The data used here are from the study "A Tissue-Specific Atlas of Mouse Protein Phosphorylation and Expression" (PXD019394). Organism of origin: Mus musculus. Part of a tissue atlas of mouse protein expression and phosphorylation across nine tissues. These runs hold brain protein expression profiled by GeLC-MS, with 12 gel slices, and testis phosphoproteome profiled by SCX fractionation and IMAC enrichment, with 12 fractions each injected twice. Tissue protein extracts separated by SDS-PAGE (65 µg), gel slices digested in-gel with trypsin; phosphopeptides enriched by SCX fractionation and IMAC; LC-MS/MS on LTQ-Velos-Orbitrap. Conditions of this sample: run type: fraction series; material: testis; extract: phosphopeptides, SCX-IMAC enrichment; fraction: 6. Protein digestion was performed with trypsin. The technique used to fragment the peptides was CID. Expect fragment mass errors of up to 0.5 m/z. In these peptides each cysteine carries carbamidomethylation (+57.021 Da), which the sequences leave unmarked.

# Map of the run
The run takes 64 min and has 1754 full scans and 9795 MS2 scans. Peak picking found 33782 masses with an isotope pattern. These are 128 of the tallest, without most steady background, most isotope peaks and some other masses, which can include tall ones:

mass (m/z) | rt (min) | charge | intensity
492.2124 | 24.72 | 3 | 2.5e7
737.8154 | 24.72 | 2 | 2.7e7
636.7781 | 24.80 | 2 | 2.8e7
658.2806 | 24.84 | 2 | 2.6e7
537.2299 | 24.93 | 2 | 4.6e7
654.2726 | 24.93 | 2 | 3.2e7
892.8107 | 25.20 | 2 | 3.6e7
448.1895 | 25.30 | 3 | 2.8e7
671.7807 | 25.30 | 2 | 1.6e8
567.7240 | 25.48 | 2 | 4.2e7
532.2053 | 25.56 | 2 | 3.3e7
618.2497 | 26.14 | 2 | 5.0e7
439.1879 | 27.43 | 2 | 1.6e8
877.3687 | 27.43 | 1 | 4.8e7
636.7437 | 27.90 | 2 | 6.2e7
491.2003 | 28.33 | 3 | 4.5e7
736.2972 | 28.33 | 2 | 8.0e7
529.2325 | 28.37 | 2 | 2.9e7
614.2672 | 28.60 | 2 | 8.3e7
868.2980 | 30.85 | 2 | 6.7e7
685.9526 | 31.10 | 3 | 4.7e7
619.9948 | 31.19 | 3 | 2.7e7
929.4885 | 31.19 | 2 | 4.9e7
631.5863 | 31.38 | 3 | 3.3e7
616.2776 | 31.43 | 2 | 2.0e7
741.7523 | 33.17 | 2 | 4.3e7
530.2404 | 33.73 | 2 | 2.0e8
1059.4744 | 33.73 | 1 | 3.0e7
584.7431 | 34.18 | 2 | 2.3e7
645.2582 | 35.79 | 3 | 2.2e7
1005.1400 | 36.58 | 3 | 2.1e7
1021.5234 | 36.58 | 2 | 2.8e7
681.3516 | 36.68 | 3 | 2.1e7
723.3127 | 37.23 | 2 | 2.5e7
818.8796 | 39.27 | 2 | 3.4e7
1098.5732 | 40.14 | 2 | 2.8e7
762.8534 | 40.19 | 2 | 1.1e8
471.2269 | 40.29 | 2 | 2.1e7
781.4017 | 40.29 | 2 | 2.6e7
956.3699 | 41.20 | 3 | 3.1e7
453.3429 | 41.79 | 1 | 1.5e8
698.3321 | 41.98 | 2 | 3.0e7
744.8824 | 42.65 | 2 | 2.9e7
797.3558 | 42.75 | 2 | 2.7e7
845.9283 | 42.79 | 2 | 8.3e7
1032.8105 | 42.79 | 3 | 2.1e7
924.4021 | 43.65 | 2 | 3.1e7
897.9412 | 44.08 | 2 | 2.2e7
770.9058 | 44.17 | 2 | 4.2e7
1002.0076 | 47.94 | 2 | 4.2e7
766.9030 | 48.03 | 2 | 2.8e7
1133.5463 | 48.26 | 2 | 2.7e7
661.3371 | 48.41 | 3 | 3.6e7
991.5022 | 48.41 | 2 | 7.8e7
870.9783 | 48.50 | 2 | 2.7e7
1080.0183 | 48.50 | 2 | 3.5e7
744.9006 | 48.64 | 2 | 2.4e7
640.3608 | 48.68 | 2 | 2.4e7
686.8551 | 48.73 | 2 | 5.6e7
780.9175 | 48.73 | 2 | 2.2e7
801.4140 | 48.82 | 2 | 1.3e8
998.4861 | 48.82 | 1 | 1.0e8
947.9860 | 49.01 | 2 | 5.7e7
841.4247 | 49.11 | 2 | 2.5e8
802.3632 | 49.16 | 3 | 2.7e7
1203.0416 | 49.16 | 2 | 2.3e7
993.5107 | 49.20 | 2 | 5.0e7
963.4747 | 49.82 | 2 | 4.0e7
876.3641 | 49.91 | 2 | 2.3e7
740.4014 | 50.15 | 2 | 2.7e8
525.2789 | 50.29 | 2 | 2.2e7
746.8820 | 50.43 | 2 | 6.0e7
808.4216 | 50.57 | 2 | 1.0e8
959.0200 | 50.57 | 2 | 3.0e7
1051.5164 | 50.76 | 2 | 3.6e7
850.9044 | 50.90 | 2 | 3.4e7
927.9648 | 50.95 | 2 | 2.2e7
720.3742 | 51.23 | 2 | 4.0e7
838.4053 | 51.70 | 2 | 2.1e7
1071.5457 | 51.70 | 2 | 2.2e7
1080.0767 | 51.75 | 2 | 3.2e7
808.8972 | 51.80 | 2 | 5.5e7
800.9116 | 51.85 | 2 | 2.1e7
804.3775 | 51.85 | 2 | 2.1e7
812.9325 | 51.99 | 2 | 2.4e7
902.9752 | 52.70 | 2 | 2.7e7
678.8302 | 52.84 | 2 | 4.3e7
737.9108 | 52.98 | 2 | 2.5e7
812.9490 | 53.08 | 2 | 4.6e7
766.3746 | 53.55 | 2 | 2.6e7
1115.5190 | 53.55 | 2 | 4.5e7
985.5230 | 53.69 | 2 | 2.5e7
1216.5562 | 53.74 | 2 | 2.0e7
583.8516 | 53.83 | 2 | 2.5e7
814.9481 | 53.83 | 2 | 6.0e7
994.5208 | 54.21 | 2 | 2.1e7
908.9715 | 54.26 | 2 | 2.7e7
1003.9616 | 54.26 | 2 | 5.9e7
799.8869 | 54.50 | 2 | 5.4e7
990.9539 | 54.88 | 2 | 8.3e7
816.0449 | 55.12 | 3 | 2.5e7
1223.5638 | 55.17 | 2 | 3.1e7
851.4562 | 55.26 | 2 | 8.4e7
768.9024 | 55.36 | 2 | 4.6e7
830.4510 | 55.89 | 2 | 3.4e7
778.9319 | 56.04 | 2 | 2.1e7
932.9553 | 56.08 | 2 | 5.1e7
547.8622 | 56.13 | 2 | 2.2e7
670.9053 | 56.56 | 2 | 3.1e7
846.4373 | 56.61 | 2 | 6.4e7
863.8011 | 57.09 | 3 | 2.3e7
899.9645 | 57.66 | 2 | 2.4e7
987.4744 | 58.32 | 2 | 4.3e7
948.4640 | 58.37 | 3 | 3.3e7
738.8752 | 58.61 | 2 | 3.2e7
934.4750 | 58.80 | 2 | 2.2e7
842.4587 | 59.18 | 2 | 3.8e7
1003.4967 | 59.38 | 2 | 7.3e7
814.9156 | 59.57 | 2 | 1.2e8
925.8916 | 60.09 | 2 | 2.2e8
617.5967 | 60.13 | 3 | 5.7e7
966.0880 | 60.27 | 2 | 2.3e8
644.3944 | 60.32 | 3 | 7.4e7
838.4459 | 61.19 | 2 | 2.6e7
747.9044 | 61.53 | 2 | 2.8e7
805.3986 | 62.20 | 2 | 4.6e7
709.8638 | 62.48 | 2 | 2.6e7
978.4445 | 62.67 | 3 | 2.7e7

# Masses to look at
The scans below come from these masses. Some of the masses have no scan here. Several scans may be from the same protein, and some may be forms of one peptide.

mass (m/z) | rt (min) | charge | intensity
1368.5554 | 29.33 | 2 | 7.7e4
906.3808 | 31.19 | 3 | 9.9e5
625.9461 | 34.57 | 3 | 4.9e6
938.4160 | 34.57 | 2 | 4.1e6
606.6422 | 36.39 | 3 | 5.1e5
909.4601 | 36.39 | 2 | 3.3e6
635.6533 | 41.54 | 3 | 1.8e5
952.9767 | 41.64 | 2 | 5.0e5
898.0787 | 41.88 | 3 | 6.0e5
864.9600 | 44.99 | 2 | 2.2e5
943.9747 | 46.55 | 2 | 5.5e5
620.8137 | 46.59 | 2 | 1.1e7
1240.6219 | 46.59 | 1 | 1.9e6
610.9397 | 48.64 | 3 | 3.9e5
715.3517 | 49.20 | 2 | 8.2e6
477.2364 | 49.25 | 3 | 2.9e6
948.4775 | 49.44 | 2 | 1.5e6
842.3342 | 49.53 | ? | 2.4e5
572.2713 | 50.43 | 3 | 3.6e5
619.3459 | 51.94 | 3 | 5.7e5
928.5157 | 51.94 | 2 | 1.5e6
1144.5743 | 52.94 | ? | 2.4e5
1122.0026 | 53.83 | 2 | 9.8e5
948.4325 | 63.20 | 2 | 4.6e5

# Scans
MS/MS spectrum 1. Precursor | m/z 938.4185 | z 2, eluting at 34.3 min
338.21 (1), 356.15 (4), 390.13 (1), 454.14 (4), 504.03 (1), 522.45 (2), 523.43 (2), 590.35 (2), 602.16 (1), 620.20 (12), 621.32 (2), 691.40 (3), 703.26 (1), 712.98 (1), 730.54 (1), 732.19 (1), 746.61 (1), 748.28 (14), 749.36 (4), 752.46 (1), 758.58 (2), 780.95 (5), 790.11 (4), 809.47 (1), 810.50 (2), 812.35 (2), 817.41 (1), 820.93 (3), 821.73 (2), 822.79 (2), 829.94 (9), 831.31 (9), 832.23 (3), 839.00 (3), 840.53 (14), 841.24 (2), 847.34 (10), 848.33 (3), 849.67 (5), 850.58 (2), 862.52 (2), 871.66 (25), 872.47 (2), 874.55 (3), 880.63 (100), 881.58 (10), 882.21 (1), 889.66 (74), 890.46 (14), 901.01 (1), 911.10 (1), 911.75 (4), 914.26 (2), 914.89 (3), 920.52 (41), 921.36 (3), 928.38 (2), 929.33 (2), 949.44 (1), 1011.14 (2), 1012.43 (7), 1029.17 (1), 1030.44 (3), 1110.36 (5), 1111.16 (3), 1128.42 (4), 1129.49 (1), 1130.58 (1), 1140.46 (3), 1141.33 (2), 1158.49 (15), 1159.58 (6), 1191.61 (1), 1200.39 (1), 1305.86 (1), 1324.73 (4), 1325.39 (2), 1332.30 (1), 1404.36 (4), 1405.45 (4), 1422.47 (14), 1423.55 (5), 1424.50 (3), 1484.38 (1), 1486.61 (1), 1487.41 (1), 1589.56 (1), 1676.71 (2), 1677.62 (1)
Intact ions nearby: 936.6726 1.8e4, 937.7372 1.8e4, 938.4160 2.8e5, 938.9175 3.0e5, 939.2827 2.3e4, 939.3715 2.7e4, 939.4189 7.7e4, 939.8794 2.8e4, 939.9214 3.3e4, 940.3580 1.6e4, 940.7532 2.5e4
Sequences that fit: {"KASS(+79.97)PS(+79.97)PLTVGTAESQR": "high, 98%"}
From: mRNA-decapping enzyme 1A (Dcp1a, Q91YD3)
Interpreted peaks:
  691.40 y6
  748.28 y7
  847.34 y8
  1158.49 y11
  1325.39 y12
  1422.47 y13
  839.00 y15 2+
  874.55 y16 2+
  454.14 b4
  928.38 b8
  1128.42 b10
  1140.46 y11-H2O
  1324.73 y13-H3PO4
  829.94 y15-H2O 2+
  356.15 b4-H3PO4
  620.20 b6-H3PO4
  1012.43 b9-NH3
  1030.44 b10-H3PO4
  1110.36 b10-H2O
  889.66 parent-H3PO4 2+
  621.32 b6-H3PO4 M+1
  749.36 y7 M+1
  848.33 y8 M+1
  1129.49 b10 M+1
  1141.33 y11-H2O M+1
  1159.58 y11 M+1
  1423.55 y13 M+1

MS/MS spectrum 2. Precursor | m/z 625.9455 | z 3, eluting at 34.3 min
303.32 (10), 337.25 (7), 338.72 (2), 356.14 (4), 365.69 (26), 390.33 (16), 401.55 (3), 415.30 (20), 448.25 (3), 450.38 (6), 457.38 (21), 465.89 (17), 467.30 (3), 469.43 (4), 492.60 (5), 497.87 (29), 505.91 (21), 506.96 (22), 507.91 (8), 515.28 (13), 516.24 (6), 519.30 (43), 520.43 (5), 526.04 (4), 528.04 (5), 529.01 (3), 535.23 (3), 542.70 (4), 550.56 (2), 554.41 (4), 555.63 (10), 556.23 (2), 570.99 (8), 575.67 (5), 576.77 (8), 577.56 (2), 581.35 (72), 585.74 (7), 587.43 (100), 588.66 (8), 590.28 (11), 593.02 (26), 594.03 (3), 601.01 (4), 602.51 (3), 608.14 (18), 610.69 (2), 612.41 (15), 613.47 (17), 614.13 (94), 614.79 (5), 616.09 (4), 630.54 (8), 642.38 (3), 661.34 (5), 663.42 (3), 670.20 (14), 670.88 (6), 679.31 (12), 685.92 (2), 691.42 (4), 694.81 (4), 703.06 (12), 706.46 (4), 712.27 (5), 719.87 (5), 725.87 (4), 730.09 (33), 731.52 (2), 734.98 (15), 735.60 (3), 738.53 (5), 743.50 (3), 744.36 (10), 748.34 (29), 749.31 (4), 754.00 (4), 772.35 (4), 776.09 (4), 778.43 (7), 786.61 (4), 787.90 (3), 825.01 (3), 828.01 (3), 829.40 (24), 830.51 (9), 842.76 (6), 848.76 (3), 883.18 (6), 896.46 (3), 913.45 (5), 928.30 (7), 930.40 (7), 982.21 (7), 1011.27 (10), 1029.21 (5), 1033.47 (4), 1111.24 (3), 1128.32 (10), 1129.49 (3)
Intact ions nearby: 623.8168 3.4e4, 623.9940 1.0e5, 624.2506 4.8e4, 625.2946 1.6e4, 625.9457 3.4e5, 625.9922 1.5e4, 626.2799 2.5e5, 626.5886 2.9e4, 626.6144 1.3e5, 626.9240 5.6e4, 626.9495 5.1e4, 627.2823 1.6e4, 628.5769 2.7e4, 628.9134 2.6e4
Same neutral mass as scan 1, in a different charge state and at about the same time. Recurring here: scan 1's b8, b10, y6 and y7.
Sequences that fit: {"KASS(+79.97)PS(+79.97)PLTVGTAESQR": "low, 55%", "KAS(+79.97)SPS(+79.97)PLTVGTAESQR": "low, 40%"}
Localization is not certain.
From: mRNA-decapping enzyme 1A (Dcp1a, Q91YD3)
Interpreted peaks, taking the likeliest candidate:
  303.32 y2
  390.33 y3
  519.30 y4
  590.28 y5
  691.42 y6
  748.34 y7
  928.30 b8
  515.28 b9 2+
  1128.32 b10
  679.31 b13 2+
  703.06 y13-H2O 2+
  356.14 b4-H3PO4
  630.54 b13-H3PO4 2+
  694.81 b14-H3PO4 2+
  734.98 b14-H2O 2+
  738.53 b15-H3PO4 2+
  520.43 y4 M+1
  749.31 y7 M+1
  1129.49 b10 M+1

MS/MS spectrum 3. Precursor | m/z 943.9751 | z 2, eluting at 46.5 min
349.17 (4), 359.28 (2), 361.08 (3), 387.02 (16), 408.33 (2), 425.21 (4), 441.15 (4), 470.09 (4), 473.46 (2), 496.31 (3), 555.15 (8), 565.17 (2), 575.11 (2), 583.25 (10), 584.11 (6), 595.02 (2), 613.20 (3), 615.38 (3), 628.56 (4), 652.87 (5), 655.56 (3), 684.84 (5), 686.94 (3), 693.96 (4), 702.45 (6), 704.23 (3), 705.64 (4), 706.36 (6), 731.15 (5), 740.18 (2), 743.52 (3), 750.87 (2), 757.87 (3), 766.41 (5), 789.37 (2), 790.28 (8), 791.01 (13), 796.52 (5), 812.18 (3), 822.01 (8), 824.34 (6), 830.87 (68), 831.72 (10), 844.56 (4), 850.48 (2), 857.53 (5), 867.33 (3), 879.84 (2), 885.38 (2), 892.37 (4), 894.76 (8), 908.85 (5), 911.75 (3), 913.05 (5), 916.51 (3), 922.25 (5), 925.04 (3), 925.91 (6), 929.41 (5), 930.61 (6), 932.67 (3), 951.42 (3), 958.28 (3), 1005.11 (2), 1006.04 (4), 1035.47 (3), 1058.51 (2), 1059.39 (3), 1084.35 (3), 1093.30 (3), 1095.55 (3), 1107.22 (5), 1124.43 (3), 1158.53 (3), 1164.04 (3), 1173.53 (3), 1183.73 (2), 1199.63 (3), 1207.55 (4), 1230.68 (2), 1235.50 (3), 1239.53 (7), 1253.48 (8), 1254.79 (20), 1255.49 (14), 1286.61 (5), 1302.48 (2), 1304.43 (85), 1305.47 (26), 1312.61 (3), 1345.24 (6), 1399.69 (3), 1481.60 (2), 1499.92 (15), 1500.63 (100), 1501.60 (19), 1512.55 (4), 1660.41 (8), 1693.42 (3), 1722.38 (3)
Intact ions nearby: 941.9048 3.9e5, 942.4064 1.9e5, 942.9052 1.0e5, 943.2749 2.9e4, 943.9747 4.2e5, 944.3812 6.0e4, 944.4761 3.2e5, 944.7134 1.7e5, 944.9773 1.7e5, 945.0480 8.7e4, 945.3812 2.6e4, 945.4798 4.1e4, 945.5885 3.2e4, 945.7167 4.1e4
Sequences that fit: {"LLCPVPDSSTLEEAEVK": "high, 99%"}
From: Ubiquitin carboxyl-terminal hydrolase 40 (Usp40, Q8BWR4)
Interpreted peaks:
  575.11 y5
  704.23 y6
  1304.43 y12
  1500.63 y14
  830.87 y15 2+
  387.02 b3
  583.25 b5
  1312.61 b12
  1512.55 b14
  822.01 y15-H2O 2+
  565.17 b5-H2O
  555.15 a5
  1305.47 y12 M+1
  1501.60 y14 M+1

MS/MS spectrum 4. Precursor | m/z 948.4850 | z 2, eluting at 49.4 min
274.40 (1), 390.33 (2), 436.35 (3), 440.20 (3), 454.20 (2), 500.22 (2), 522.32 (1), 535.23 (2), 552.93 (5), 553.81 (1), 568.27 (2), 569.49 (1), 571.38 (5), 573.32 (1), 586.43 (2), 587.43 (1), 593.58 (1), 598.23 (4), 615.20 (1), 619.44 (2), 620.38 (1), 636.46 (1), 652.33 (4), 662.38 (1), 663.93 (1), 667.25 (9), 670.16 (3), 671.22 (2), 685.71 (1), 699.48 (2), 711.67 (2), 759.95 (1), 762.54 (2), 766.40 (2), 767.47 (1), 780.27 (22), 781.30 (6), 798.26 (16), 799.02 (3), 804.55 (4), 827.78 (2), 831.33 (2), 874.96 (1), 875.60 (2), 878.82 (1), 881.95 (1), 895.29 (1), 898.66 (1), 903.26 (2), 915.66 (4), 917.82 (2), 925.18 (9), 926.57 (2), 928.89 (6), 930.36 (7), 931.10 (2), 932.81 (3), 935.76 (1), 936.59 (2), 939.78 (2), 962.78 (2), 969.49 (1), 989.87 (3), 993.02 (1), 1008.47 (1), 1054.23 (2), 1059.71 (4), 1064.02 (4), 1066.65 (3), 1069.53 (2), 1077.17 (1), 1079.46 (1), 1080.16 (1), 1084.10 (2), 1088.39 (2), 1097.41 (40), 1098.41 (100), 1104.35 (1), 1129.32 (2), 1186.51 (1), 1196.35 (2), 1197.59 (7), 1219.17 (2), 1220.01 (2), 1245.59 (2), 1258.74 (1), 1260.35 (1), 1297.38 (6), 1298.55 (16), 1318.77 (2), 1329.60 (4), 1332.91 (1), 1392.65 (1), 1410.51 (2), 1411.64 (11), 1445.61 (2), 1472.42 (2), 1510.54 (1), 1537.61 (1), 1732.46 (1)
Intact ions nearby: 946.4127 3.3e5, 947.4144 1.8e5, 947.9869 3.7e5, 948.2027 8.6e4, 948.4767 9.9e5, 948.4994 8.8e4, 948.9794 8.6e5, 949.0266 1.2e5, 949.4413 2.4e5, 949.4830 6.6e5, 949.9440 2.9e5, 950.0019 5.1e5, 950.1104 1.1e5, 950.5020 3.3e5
Sequences that fit: {"VQSAVITVPAYFN(+0.98)DSQR": "medium, 75%", "VQSAVITVPAYFNDSQ(+0.98)R": "very low, 20%"}
Localization is not certain.
From: Heat shock-related 70 kDa protein 2 (Hspa2, P17156)
Interpreted peaks, taking the likeliest candidate:
  390.33 y3
  930.36 y7
  1098.41 y9
  1197.59 y10
  1298.55 y11
  1411.64 y12
  598.23 b6
  798.26 b8
  780.27 b8-H2O
  781.30 b8-H2O M+1

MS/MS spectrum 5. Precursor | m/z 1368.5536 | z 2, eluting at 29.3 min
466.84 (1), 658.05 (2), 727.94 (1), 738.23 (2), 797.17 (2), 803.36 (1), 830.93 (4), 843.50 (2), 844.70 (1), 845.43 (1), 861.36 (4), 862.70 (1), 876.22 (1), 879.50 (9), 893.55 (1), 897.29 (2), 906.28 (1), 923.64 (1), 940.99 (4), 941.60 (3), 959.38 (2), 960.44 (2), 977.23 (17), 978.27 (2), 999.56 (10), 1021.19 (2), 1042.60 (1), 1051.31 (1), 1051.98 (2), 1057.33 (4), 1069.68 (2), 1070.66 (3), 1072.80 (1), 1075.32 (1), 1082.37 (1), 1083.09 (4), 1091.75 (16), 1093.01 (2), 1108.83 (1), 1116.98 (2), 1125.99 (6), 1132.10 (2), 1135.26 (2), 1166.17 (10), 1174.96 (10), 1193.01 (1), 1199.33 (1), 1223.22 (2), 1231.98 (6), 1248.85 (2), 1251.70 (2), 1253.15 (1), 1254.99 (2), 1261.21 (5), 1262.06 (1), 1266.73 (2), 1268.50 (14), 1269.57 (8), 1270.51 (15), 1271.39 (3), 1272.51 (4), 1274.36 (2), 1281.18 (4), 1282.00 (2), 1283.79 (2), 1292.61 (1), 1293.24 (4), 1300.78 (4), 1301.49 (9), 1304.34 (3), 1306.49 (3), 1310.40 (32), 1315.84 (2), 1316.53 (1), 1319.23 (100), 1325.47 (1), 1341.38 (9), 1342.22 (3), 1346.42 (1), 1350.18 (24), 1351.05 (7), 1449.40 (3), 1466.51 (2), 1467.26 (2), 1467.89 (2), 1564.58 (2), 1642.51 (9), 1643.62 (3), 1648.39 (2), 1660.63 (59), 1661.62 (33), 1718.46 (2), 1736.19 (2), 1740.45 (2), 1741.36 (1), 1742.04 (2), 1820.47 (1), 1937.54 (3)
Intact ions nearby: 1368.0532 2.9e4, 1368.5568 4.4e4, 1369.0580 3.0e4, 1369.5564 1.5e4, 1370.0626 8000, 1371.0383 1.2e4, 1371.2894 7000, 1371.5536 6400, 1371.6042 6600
Sequences that fit: {"SSPDS(+79.97)PENT(+79.97)PPPTPTAPSSGSQHSGR as its M+1 isotope": "fairly high, 90%"}
From: SPT3, SAGA and STAGA complex component (Supt3, B0QZW4)
Interpreted peaks:
  999.56 y10
  1070.66 y11
  1660.63 y17
  830.93 y17 2+
  1091.75 y21 2+
  1174.96 y22 2+
  1251.70 y13-NH3
  1125.99 y22-H3PO4 2+
  1166.17 y22-H2O 2+
  977.23 b9-H3PO4
  1057.33 b9-H2O
  1449.40 b13-H2O
  1466.51 b14-H3PO4
  1268.50 b12-H3PO4 or y13
  1319.23 parent-H3PO4 2+
  978.27 b9-H3PO4 M+1
  1661.62 y17 M+1

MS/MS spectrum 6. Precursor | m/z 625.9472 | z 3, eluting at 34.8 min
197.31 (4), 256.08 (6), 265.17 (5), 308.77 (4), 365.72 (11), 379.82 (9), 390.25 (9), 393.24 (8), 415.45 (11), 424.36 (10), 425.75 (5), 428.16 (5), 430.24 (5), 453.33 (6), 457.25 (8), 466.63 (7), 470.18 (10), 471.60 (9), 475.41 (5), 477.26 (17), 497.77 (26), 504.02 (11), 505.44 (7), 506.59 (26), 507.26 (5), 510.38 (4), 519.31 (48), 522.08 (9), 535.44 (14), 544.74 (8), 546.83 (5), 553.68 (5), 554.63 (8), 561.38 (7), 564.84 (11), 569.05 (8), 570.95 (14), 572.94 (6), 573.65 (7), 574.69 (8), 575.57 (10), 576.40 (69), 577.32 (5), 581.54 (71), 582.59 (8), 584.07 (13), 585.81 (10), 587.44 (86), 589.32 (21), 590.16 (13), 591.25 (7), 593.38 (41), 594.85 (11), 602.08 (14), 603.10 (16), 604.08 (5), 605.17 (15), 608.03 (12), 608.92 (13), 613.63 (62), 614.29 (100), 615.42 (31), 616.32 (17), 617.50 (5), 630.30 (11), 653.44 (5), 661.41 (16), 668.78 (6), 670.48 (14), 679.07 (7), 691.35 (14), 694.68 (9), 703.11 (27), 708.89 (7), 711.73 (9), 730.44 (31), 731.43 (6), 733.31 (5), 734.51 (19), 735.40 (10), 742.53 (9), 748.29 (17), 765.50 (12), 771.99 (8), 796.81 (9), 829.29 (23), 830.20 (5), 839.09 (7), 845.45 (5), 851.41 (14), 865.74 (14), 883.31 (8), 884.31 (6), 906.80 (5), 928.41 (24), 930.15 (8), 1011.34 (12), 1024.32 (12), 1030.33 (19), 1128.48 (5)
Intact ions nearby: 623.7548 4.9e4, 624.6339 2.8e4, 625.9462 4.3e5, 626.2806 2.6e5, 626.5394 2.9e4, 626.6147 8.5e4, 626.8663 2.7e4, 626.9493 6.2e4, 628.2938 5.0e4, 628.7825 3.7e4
Same neutral mass as scan 1, in a different charge state. Shared peaks include that scan's b8, b10, y6, y7 and y15 2+.
Sequences that fit: {"KASS(+79.97)PS(+79.97)PLTVGTAESQR": "medium, 70%", "KAS(+79.97)SPS(+79.97)PLTVGTAESQR": "very low, 20%"}
Localization is not certain.
From: mRNA-decapping enzyme 1A (Dcp1a, Q91YD3)
Interpreted peaks, taking the likeliest candidate:
  390.25 y3
  519.31 y4
  691.35 y6
  748.29 y7
  424.36 y8 2+
  711.73 y13 2+
  839.09 y15 2+
  928.41 b8
  1128.48 b10
  564.84 b10 2+
  851.41 b16 2+
  614.29 y12-H3PO4 2+
  453.33 b5-H3PO4
  594.85 b12-H3PO4 2+
  630.30 b13-H3PO4 2+
  670.48 b13-H2O 2+

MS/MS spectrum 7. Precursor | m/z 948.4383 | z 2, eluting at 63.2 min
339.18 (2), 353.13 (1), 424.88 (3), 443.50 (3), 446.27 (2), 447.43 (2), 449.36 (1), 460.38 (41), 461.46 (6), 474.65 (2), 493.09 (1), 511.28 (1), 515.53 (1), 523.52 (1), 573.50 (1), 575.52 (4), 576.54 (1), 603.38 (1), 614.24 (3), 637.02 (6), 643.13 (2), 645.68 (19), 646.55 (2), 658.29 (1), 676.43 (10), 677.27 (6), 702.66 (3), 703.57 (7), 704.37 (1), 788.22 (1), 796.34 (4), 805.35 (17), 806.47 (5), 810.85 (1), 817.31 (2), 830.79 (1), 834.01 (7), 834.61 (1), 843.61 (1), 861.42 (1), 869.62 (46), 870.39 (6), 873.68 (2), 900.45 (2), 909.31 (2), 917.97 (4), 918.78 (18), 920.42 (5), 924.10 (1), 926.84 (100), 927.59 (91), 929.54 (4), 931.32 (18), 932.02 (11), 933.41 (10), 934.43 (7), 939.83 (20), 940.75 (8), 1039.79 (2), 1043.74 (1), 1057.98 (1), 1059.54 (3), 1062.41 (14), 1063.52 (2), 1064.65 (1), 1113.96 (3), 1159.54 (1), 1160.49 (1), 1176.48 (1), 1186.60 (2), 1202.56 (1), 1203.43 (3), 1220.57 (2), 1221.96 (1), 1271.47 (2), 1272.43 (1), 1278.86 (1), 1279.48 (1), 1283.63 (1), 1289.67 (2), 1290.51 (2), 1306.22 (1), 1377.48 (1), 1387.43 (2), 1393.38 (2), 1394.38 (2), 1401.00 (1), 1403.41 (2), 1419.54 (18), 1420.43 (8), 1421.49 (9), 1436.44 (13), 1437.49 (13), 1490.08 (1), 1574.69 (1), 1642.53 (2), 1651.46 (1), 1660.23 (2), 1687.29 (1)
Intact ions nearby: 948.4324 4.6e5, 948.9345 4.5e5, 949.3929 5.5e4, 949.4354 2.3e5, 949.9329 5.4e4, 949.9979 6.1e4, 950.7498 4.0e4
Sequences that fit: {"(+43.01)-DFWDNLEKETDWVR": "fairly high, 85%"}
From: Apolipoprotein A-I (Apoa1, Q00623)
Interpreted peaks:
  460.38 y3
  676.43 y5
  805.35 y6
  933.41 y7
  1062.41 y8
  1289.67 y10
  645.68 y10 2+
  869.62 y13 2+
  1220.57 b9
  1436.44 b11
  817.31 b6-NH3
  1203.43 b9-NH3
  1419.54 b11-NH3
  461.46 y3 M+1
  677.27 y5 M+1
  806.47 y6 M+1
  934.43 y7 M+1
  1063.52 y8 M+1
  1290.51 y10 M+1
  1420.43 b11-NH3 M+1
  1437.49 b11 M+1

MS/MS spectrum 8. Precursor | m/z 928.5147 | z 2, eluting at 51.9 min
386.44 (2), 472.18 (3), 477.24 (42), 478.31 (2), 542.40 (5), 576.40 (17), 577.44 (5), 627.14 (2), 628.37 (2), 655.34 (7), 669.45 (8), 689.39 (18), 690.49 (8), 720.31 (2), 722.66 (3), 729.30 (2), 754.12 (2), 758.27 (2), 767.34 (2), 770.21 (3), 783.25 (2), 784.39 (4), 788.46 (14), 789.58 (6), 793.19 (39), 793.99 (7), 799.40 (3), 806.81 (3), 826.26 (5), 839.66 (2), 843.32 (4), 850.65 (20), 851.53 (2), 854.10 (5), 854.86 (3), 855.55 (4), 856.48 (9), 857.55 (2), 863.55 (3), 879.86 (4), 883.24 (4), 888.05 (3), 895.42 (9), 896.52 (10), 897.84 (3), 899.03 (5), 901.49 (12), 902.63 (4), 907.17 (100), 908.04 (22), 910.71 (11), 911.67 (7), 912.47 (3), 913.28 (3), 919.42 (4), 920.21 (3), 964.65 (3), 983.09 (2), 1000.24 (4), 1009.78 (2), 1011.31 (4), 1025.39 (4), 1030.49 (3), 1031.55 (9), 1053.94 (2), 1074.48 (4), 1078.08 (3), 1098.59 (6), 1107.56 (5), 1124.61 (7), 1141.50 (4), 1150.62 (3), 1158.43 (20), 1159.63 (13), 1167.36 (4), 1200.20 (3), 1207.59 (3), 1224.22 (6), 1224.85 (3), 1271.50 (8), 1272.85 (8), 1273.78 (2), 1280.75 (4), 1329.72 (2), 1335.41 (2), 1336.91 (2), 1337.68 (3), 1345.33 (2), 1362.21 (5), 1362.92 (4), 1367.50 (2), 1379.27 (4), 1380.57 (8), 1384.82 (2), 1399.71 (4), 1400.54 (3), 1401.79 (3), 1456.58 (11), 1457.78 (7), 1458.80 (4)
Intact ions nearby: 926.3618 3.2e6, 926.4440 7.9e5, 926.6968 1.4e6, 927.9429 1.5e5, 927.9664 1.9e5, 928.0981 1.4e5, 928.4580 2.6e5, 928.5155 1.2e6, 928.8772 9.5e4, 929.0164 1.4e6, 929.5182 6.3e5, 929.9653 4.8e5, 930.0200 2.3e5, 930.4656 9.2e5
Sequences that fit: {"(+43.01)-LDKGQIQEIVLVGGSTR": "fairly high, 85%"}
From: Heat shock-related 70 kDa protein 2 (Hspa2, P17156)
Interpreted peaks:
  477.24 y5
  576.40 y6
  689.39 y7
  788.46 y8
  901.49 y9
  1030.49 y10
  1158.43 y11
  1271.50 y12
  1399.71 y13
  1456.58 y14
  793.19 y15 2+
  850.65 y16 2+
  1280.75 b11
  1150.62 b10-NH3
  478.31 y5 M+1
  577.44 y6 M+1
  690.49 y7 M+1
  789.58 y8 M+1
  902.63 y9 M+1
  1400.54 y13 M+1

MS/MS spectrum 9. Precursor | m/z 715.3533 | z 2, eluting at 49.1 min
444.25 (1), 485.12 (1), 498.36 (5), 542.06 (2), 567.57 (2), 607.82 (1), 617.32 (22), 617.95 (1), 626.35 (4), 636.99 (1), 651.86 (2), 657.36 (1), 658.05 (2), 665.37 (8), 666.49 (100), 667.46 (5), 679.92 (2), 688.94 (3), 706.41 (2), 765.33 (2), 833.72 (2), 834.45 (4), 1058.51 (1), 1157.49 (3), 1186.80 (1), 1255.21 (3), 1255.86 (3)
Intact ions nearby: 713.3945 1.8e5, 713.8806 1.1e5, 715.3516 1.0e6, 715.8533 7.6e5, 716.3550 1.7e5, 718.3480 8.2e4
Sequences that fit: {"SQRLS(+79.97)IS(+79.97)PLIR": "high, 98%"}
From: Acrosomal protein KIAA1210 (Kiaa1210, E9Q0C6)
Interpreted peaks:
  498.36 y4
  665.37 y5
  765.33 b6
  834.45 b7-H3PO4
  1157.49 b10-H3PO4
  666.49 parent-H3PO4 2+

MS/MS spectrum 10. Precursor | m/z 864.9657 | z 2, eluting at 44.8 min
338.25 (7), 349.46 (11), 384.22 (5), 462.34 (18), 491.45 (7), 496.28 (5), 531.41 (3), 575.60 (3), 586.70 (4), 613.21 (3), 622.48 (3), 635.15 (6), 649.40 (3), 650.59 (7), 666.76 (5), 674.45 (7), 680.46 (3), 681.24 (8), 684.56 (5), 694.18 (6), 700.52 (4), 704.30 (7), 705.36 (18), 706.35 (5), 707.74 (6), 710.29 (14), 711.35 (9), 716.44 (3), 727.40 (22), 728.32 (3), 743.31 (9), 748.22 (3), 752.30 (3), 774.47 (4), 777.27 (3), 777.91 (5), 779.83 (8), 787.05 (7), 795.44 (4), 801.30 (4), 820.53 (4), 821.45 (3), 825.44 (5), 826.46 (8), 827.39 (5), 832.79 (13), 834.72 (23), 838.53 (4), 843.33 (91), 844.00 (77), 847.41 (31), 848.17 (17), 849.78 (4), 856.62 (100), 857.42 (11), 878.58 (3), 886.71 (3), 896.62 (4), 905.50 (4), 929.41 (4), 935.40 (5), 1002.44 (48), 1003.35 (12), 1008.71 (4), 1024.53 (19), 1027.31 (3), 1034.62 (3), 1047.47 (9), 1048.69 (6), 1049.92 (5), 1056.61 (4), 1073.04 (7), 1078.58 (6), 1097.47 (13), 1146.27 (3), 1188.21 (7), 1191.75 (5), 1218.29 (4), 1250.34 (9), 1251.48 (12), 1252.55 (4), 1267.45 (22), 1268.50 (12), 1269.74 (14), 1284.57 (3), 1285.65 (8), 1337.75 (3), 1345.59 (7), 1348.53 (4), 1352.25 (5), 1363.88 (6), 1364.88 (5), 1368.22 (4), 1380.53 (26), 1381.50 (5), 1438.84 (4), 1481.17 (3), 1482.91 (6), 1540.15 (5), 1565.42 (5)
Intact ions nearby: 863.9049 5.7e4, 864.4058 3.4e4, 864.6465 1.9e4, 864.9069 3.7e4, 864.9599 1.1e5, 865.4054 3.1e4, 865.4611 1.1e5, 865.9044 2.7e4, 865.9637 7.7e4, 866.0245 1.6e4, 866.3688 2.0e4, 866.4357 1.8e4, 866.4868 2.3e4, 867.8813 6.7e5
Sequences that fit: {"(+43.01)-ALRETLPAEQDLTTK": "medium, 80%"}
From: Proteasome subunit alpha type-1 (Psma1, Q9R1P4), if the peptide is right
Interpreted peaks:
  349.46 y3
  462.34 y4
  705.36 y6
  905.50 y8
  1002.44 y9
  1345.59 y12
  384.22 b3
  727.40 b6
  1024.53 b9
  1267.45 b11
  1380.53 b12
  1097.47 y10-H2O
  496.28 b4-NH3
  710.29 b6-NH3
  878.58 b8-NH3
  706.35 y6 M+1
  728.32 b6 M+1
  1003.35 y9 M+1
  1268.50 b11 M+1
  1381.50 b12 M+1

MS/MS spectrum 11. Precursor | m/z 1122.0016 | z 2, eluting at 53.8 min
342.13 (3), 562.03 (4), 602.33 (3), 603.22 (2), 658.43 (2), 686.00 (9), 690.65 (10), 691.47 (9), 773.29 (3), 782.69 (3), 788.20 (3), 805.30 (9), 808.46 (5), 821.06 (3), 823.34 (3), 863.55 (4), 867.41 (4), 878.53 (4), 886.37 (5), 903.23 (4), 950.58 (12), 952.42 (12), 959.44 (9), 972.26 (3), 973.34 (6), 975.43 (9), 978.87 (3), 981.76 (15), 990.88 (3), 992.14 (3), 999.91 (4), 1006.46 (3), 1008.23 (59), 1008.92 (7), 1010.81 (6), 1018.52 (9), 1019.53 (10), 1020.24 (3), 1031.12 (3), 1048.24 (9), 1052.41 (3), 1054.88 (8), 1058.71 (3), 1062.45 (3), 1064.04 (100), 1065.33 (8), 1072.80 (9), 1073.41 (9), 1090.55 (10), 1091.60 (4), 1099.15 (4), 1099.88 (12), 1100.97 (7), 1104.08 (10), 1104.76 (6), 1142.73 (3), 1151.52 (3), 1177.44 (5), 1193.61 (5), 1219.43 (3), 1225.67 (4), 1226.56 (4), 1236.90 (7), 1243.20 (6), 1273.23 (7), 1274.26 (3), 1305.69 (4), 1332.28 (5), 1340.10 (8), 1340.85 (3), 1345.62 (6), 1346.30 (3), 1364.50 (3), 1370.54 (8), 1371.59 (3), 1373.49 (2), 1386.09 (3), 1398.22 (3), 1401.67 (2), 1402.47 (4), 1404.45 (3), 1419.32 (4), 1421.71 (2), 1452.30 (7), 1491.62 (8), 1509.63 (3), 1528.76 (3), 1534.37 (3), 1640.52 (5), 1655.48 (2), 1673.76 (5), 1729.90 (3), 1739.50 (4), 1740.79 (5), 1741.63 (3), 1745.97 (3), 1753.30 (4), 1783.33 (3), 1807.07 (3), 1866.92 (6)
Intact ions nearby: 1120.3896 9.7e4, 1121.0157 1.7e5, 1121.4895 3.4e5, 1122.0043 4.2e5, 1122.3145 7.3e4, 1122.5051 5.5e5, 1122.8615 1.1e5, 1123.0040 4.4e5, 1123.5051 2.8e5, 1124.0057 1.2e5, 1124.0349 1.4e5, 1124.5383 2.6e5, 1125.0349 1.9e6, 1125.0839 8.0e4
Sequences that fit: {"INPYMSS(+79.97)PCHIEMILTEK": "medium, 70%", "INPYMS(+79.97)SPCHIEMILTEK": "very low, 15%"}
Localization is not certain.
From: Large ribosomal subunit protein uL22 (Rpl17, Q9CPR4)
Interpreted peaks, taking the likeliest candidate:
  863.55 y7
  1370.54 y11
  686.00 y11 2+
  1008.23 y16 2+
  1065.33 y17 2+
  690.65 b11 2+
  1509.63 b12
  1640.52 b13
  1866.92 b15
  602.33 b5-NH3
  952.42 b8-H2O
  1491.62 b12-H2O
  975.43 b16-H2O 2+
  959.44 y8-NH3 or y16-H3PO4 2+
  1073.41 parent-H3PO4 2+
  1371.59 y11 M+1

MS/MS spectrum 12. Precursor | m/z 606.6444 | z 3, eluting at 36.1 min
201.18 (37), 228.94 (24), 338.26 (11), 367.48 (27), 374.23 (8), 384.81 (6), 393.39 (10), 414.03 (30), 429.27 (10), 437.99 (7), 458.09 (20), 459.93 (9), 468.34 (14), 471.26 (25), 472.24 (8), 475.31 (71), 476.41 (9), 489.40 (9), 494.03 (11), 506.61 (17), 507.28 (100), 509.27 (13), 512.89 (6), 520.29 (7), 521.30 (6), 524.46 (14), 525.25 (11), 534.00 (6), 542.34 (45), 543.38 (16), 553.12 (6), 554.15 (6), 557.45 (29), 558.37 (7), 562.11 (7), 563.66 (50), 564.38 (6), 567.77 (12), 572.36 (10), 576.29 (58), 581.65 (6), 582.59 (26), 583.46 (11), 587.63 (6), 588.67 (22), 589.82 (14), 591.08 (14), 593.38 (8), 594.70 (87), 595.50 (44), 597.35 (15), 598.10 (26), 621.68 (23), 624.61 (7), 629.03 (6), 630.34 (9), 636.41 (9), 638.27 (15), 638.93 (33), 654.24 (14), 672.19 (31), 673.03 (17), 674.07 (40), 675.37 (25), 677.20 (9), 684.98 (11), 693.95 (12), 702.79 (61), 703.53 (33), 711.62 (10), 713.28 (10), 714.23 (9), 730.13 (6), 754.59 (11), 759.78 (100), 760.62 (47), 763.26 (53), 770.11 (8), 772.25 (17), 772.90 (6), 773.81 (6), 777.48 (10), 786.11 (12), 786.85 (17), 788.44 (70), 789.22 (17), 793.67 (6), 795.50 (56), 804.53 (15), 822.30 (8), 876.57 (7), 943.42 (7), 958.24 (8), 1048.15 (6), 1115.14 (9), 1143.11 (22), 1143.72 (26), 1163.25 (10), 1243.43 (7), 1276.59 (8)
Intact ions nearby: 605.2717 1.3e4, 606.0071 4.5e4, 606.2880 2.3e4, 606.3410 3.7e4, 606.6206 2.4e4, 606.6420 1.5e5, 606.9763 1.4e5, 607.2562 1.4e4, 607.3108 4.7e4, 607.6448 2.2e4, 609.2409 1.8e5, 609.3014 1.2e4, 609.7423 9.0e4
Sequences that fit: {"DIGQPTTTEAEVTTVQK": "high, 99%"}
From: Acrosomal protein KIAA1210 (Kiaa1210, E9Q0C6)
Interpreted peaks:
  374.23 y3
  475.31 y4
  576.29 y5
  675.37 y6
  338.26 y6 2+
  804.53 y7
  654.24 y12 2+
  702.79 y13 2+
  795.50 y15 2+
  228.94 b2
  414.03 b4
  713.28 b7
  943.42 b9
  572.36 b11 2+
  621.68 b12 2+
  672.19 b13 2+
  772.25 b15 2+
  201.18 a2
  476.41 y4 M+1

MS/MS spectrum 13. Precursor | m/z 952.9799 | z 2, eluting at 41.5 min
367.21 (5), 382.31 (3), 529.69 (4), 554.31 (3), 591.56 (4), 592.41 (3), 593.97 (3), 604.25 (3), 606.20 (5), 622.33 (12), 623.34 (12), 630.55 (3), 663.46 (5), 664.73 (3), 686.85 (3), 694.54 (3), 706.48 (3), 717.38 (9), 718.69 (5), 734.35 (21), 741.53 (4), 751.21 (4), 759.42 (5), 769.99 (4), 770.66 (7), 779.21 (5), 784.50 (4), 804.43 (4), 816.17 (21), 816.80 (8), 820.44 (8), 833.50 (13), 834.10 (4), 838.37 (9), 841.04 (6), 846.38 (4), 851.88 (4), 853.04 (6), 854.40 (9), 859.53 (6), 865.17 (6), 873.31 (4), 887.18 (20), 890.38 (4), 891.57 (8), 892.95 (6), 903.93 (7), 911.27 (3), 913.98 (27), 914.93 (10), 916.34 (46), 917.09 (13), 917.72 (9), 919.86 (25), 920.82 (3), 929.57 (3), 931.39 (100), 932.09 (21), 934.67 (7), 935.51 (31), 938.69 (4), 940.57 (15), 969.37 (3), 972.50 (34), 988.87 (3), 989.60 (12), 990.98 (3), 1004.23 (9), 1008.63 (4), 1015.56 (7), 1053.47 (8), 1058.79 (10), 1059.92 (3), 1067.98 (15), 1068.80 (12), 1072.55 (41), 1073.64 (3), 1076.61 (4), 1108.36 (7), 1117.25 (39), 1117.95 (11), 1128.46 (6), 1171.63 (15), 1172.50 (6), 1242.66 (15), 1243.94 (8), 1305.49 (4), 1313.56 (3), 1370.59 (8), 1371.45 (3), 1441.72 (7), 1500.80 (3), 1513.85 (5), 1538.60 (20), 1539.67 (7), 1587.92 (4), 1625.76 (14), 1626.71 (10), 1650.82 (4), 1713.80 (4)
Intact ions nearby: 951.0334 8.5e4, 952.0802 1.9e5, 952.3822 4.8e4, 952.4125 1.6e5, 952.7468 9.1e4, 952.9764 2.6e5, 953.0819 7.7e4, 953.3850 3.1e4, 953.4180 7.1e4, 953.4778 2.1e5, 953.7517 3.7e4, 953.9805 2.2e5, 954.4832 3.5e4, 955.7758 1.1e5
Sequences that fit: {"(+43.01)-HVSPAGAAVGVPLSEDEAR": "fairly high, 90%"}
From: Bifunctional purine biosynthesis protein ATIC (Atic, Q9CWJ9)
Interpreted peaks:
  916.34 y8
  1015.56 y9
  1072.55 y10
  1171.63 y11
  1242.66 y12
  1313.56 y13
  1370.59 y14
  1441.72 y15
  1538.60 y16
  769.99 y16 2+
  1625.76 y17
  367.21 b3
  663.46 b7
  734.35 b8
  833.50 b9
  890.38 b10
  989.60 b11
  1073.64 y10 M+1
  1172.50 y11 M+1
  1371.45 y14 M+1
  1539.67 y16 M+1
  1626.71 y17 M+1

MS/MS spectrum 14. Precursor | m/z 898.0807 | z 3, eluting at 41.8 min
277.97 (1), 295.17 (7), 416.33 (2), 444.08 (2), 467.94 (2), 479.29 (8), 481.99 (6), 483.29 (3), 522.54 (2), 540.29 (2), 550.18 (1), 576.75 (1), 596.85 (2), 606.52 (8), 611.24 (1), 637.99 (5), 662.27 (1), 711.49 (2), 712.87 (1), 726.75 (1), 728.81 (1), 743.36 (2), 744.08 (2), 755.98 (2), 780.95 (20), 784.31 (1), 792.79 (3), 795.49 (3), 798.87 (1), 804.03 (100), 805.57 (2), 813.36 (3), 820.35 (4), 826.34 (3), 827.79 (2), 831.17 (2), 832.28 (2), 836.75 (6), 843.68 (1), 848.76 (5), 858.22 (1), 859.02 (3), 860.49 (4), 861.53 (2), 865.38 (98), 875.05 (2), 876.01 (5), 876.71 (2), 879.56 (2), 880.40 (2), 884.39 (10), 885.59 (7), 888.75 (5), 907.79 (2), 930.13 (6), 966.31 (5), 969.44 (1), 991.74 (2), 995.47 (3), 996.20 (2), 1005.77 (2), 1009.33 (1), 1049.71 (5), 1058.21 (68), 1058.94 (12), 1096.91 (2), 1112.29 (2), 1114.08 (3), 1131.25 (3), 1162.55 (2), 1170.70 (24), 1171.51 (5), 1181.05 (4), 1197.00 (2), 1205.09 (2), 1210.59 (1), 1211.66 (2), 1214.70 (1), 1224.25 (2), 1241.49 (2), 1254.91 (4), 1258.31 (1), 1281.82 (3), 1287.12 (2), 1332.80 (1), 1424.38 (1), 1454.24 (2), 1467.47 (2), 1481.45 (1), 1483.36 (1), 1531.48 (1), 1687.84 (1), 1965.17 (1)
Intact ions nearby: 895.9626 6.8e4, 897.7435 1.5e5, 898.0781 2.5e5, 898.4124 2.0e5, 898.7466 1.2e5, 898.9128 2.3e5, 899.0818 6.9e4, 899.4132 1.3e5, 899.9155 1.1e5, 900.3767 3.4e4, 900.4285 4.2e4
Sequences that fit: {"LAS(+79.97)PQPSYAADANDSKAEYSDVLAK as its M+1 isotope": "high, 99%"}
From: Transcription factor Gibbin (Ahdc1, Q6PAL7)
Interpreted peaks:
  795.49 y7
  755.98 y14 2+
  813.36 y15 2+
  966.31 y18 2+
  1058.21 y20 2+
  1170.70 y22 2+
  780.95 y22 3+
  1181.05 b22 2+
  1205.09 y23-H3PO4 2+
  804.03 y23-H3PO4 3+
  479.29 b5-H3PO4
  826.34 b8-H3PO4
  1224.25 b24-H3PO4 2+
  884.39 b17 2+ or y17 2+
  865.38 parent-H3PO4 3+

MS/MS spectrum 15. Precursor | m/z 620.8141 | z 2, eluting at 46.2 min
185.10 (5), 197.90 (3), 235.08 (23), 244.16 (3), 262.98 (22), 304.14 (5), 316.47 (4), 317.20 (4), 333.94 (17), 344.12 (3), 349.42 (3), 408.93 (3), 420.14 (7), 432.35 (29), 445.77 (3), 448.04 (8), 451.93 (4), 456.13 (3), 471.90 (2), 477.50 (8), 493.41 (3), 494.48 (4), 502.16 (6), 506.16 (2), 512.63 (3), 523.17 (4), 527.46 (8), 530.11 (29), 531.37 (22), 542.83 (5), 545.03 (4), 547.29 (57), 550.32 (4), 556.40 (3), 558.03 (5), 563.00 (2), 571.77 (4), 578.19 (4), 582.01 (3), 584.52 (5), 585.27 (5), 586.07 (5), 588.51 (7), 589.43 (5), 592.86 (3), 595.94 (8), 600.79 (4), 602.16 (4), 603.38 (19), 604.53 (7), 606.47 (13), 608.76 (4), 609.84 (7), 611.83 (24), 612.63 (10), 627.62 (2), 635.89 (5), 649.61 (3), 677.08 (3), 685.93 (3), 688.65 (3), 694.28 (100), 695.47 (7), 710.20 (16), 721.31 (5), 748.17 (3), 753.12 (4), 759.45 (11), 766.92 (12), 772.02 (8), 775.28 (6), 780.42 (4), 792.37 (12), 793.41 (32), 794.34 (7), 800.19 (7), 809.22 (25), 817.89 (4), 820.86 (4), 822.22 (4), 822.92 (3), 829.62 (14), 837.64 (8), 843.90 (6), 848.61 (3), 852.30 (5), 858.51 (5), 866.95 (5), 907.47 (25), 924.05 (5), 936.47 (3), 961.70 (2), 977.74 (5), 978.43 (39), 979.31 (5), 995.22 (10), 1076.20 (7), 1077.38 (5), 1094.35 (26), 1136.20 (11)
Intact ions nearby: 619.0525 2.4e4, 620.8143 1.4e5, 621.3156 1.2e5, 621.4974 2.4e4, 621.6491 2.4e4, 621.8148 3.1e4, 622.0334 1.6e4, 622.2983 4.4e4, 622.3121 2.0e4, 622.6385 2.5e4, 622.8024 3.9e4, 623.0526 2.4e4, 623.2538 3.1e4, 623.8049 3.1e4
Sequences that fit: {"DFANVYVDAVK": "high, 99%"}
From: Apolipoprotein A-I (Apoa1, Q00623)
Interpreted peaks:
  317.20 y3
  432.35 y4
  531.37 y5
  694.28 y6
  793.41 y7
  907.47 y8
  978.43 y9
  262.98 b2
  333.94 b3
  448.04 b4
  547.29 b5
  710.20 b6
  809.22 b7
  995.22 b9
  1094.35 b10
  775.28 y7-H2O
  530.11 b5-NH3
  792.37 b7-NH3
  235.08 a2
  420.14 a4
  611.83 parent-H2O 2+
  695.47 y6 M+1
  794.34 y7 M+1
  979.31 y9 M+1

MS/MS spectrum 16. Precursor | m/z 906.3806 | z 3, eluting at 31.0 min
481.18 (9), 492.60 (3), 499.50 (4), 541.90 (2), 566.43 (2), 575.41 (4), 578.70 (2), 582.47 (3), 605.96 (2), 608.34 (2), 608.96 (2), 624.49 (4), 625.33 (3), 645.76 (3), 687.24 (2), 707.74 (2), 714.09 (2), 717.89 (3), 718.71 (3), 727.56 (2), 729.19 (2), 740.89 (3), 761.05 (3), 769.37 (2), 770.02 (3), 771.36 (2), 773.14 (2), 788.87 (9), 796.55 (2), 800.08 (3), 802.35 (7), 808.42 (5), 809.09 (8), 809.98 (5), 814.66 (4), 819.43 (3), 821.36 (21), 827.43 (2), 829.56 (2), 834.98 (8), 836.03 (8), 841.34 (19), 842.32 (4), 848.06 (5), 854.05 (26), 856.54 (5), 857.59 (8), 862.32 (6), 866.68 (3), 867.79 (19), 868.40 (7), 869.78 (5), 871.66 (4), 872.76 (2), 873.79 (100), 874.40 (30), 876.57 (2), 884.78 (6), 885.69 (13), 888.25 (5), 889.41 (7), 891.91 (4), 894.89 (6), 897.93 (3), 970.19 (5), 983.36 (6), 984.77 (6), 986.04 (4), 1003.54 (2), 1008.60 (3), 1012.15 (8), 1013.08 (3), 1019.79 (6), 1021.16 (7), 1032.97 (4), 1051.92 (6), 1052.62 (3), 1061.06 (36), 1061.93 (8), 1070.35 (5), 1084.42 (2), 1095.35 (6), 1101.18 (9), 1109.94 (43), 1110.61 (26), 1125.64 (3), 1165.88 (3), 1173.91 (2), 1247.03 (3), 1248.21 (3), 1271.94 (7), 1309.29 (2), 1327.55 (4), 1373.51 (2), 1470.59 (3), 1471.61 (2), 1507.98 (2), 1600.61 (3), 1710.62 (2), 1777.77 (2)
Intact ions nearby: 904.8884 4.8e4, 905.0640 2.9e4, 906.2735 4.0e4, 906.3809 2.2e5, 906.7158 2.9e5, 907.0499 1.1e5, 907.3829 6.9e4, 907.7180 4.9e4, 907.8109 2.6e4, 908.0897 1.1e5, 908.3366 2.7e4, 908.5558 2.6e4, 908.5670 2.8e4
Sequences that fit: {"ASGPGEPGPQAPSRT(+79.97)PS(+79.97)PHS(+79.97)PNPVR": "low, 40%", "ASGPGEPGPQAPS(+79.97)RTPS(+79.97)PHS(+79.97)PNPVR": "very low, 30%", "ASGPGEPGPQAPS(+79.97)RT(+79.97)PSPHS(+79.97)PNPVR": "very low, 5%"}
Localization is not certain.
From: Zinc finger protein ZFPM1 (Zfpm1, O35615), if the peptide is right
Interpreted peaks, taking the likeliest candidate:
  582.47 y5
  983.36 y8
  1032.97 y17 2+
  1109.94 y19 2+
  854.05 y23 3+
  1470.59 b15
  885.69 y8-H3PO4
  1101.18 y19-H2O 2+
  821.36 y23-H3PO4 3+
  481.18 b6-H2O
  867.79 b17 2+ or b18-H3PO4 2+
  1061.06 y19-H3PO4 2+ or y18 2+
  873.79 parent-H3PO4 3+
  1471.61 b15 M+1

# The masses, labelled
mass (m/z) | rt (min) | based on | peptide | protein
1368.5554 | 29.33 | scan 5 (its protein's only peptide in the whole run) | SSPDS(+79.97)PENT(+79.97)PPPTPTAPSSGSQHSGR as its M+1 isotope | Supt3 (rests on one peptide)
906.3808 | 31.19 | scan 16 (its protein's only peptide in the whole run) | ASGPGEPGPQAPSRT(+79.97)PS(+79.97)PHS(+79.97)PNPVR (only a guess) | Zfpm1, if the peptide is right (rests on one peptide)
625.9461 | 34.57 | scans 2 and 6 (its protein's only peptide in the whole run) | KASS(+79.97)PS(+79.97)PLTVGTAESQR (site uncertain) | Dcp1a (rests on one peptide)
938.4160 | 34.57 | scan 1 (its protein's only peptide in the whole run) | KASS(+79.97)PS(+79.97)PLTVGTAESQR | Dcp1a (rests on one peptide)
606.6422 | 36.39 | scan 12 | DIGQPTTTEAEVTTVQK | Kiaa1210
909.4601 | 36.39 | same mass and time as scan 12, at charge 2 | DIGQPTTTEAEVTTVQK | Kiaa1210
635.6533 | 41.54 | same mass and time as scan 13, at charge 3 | (+43.01)-HVSPAGAAVGVPLSEDEAR | Atic
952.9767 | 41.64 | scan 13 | (+43.01)-HVSPAGAAVGVPLSEDEAR | Atic
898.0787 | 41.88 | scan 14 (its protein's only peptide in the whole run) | LAS(+79.97)PQPSYAADANDSKAEYSDVLAK as its M+1 isotope | Ahdc1 (rests on one peptide)
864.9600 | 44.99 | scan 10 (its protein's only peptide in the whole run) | (+43.01)-ALRETLPAEQDLTTK (uncertain) | Psma1, if the peptide is right (rests on one peptide)
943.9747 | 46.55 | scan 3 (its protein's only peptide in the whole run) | LLCPVPDSSTLEEAEVK | Usp40 (rests on one peptide)
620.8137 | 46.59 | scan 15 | DFANVYVDAVK | Apoa1
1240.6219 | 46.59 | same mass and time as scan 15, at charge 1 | DFANVYVDAVK | Apoa1
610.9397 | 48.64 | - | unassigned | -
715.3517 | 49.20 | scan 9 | SQRLS(+79.97)IS(+79.97)PLIR | Kiaa1210
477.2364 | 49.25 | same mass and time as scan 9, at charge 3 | SQRLS(+79.97)IS(+79.97)PLIR | Kiaa1210
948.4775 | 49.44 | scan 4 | VQSAVITVPAYFN(+0.98)DSQR (site uncertain) | Hspa2
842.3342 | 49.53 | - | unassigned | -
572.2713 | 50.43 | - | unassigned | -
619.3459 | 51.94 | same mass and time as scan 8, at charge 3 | (+43.01)-LDKGQIQEIVLVGGSTR | Hspa2
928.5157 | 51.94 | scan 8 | (+43.01)-LDKGQIQEIVLVGGSTR | Hspa2
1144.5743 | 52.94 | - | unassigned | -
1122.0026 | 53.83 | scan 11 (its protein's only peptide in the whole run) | INPYMSS(+79.97)PCHIEMILTEK (site uncertain) | Rpl17 (rests on one peptide)
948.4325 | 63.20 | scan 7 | (+43.01)-DFWDNLEKETDWVR | Apoa1

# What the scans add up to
- Scans 4 and 8: 2 peptides of Heat shock-related 70 kDa protein 2 (Hspa2, P17156). These scans cover residues 140-156 and 329-345 of its 633 residues.
- Scans 7 and 15: 2 peptides of Apolipoprotein A-I (Apoa1, Q00623). These scans cover residues 36-46 and 93-106 of its 264 residues.
- Scans 9 and 12: 2 peptides of Acrosomal protein KIAA1210 (Kiaa1210, E9Q0C6). These scans cover residues 115-125 and 337-353 of its 1637 residues.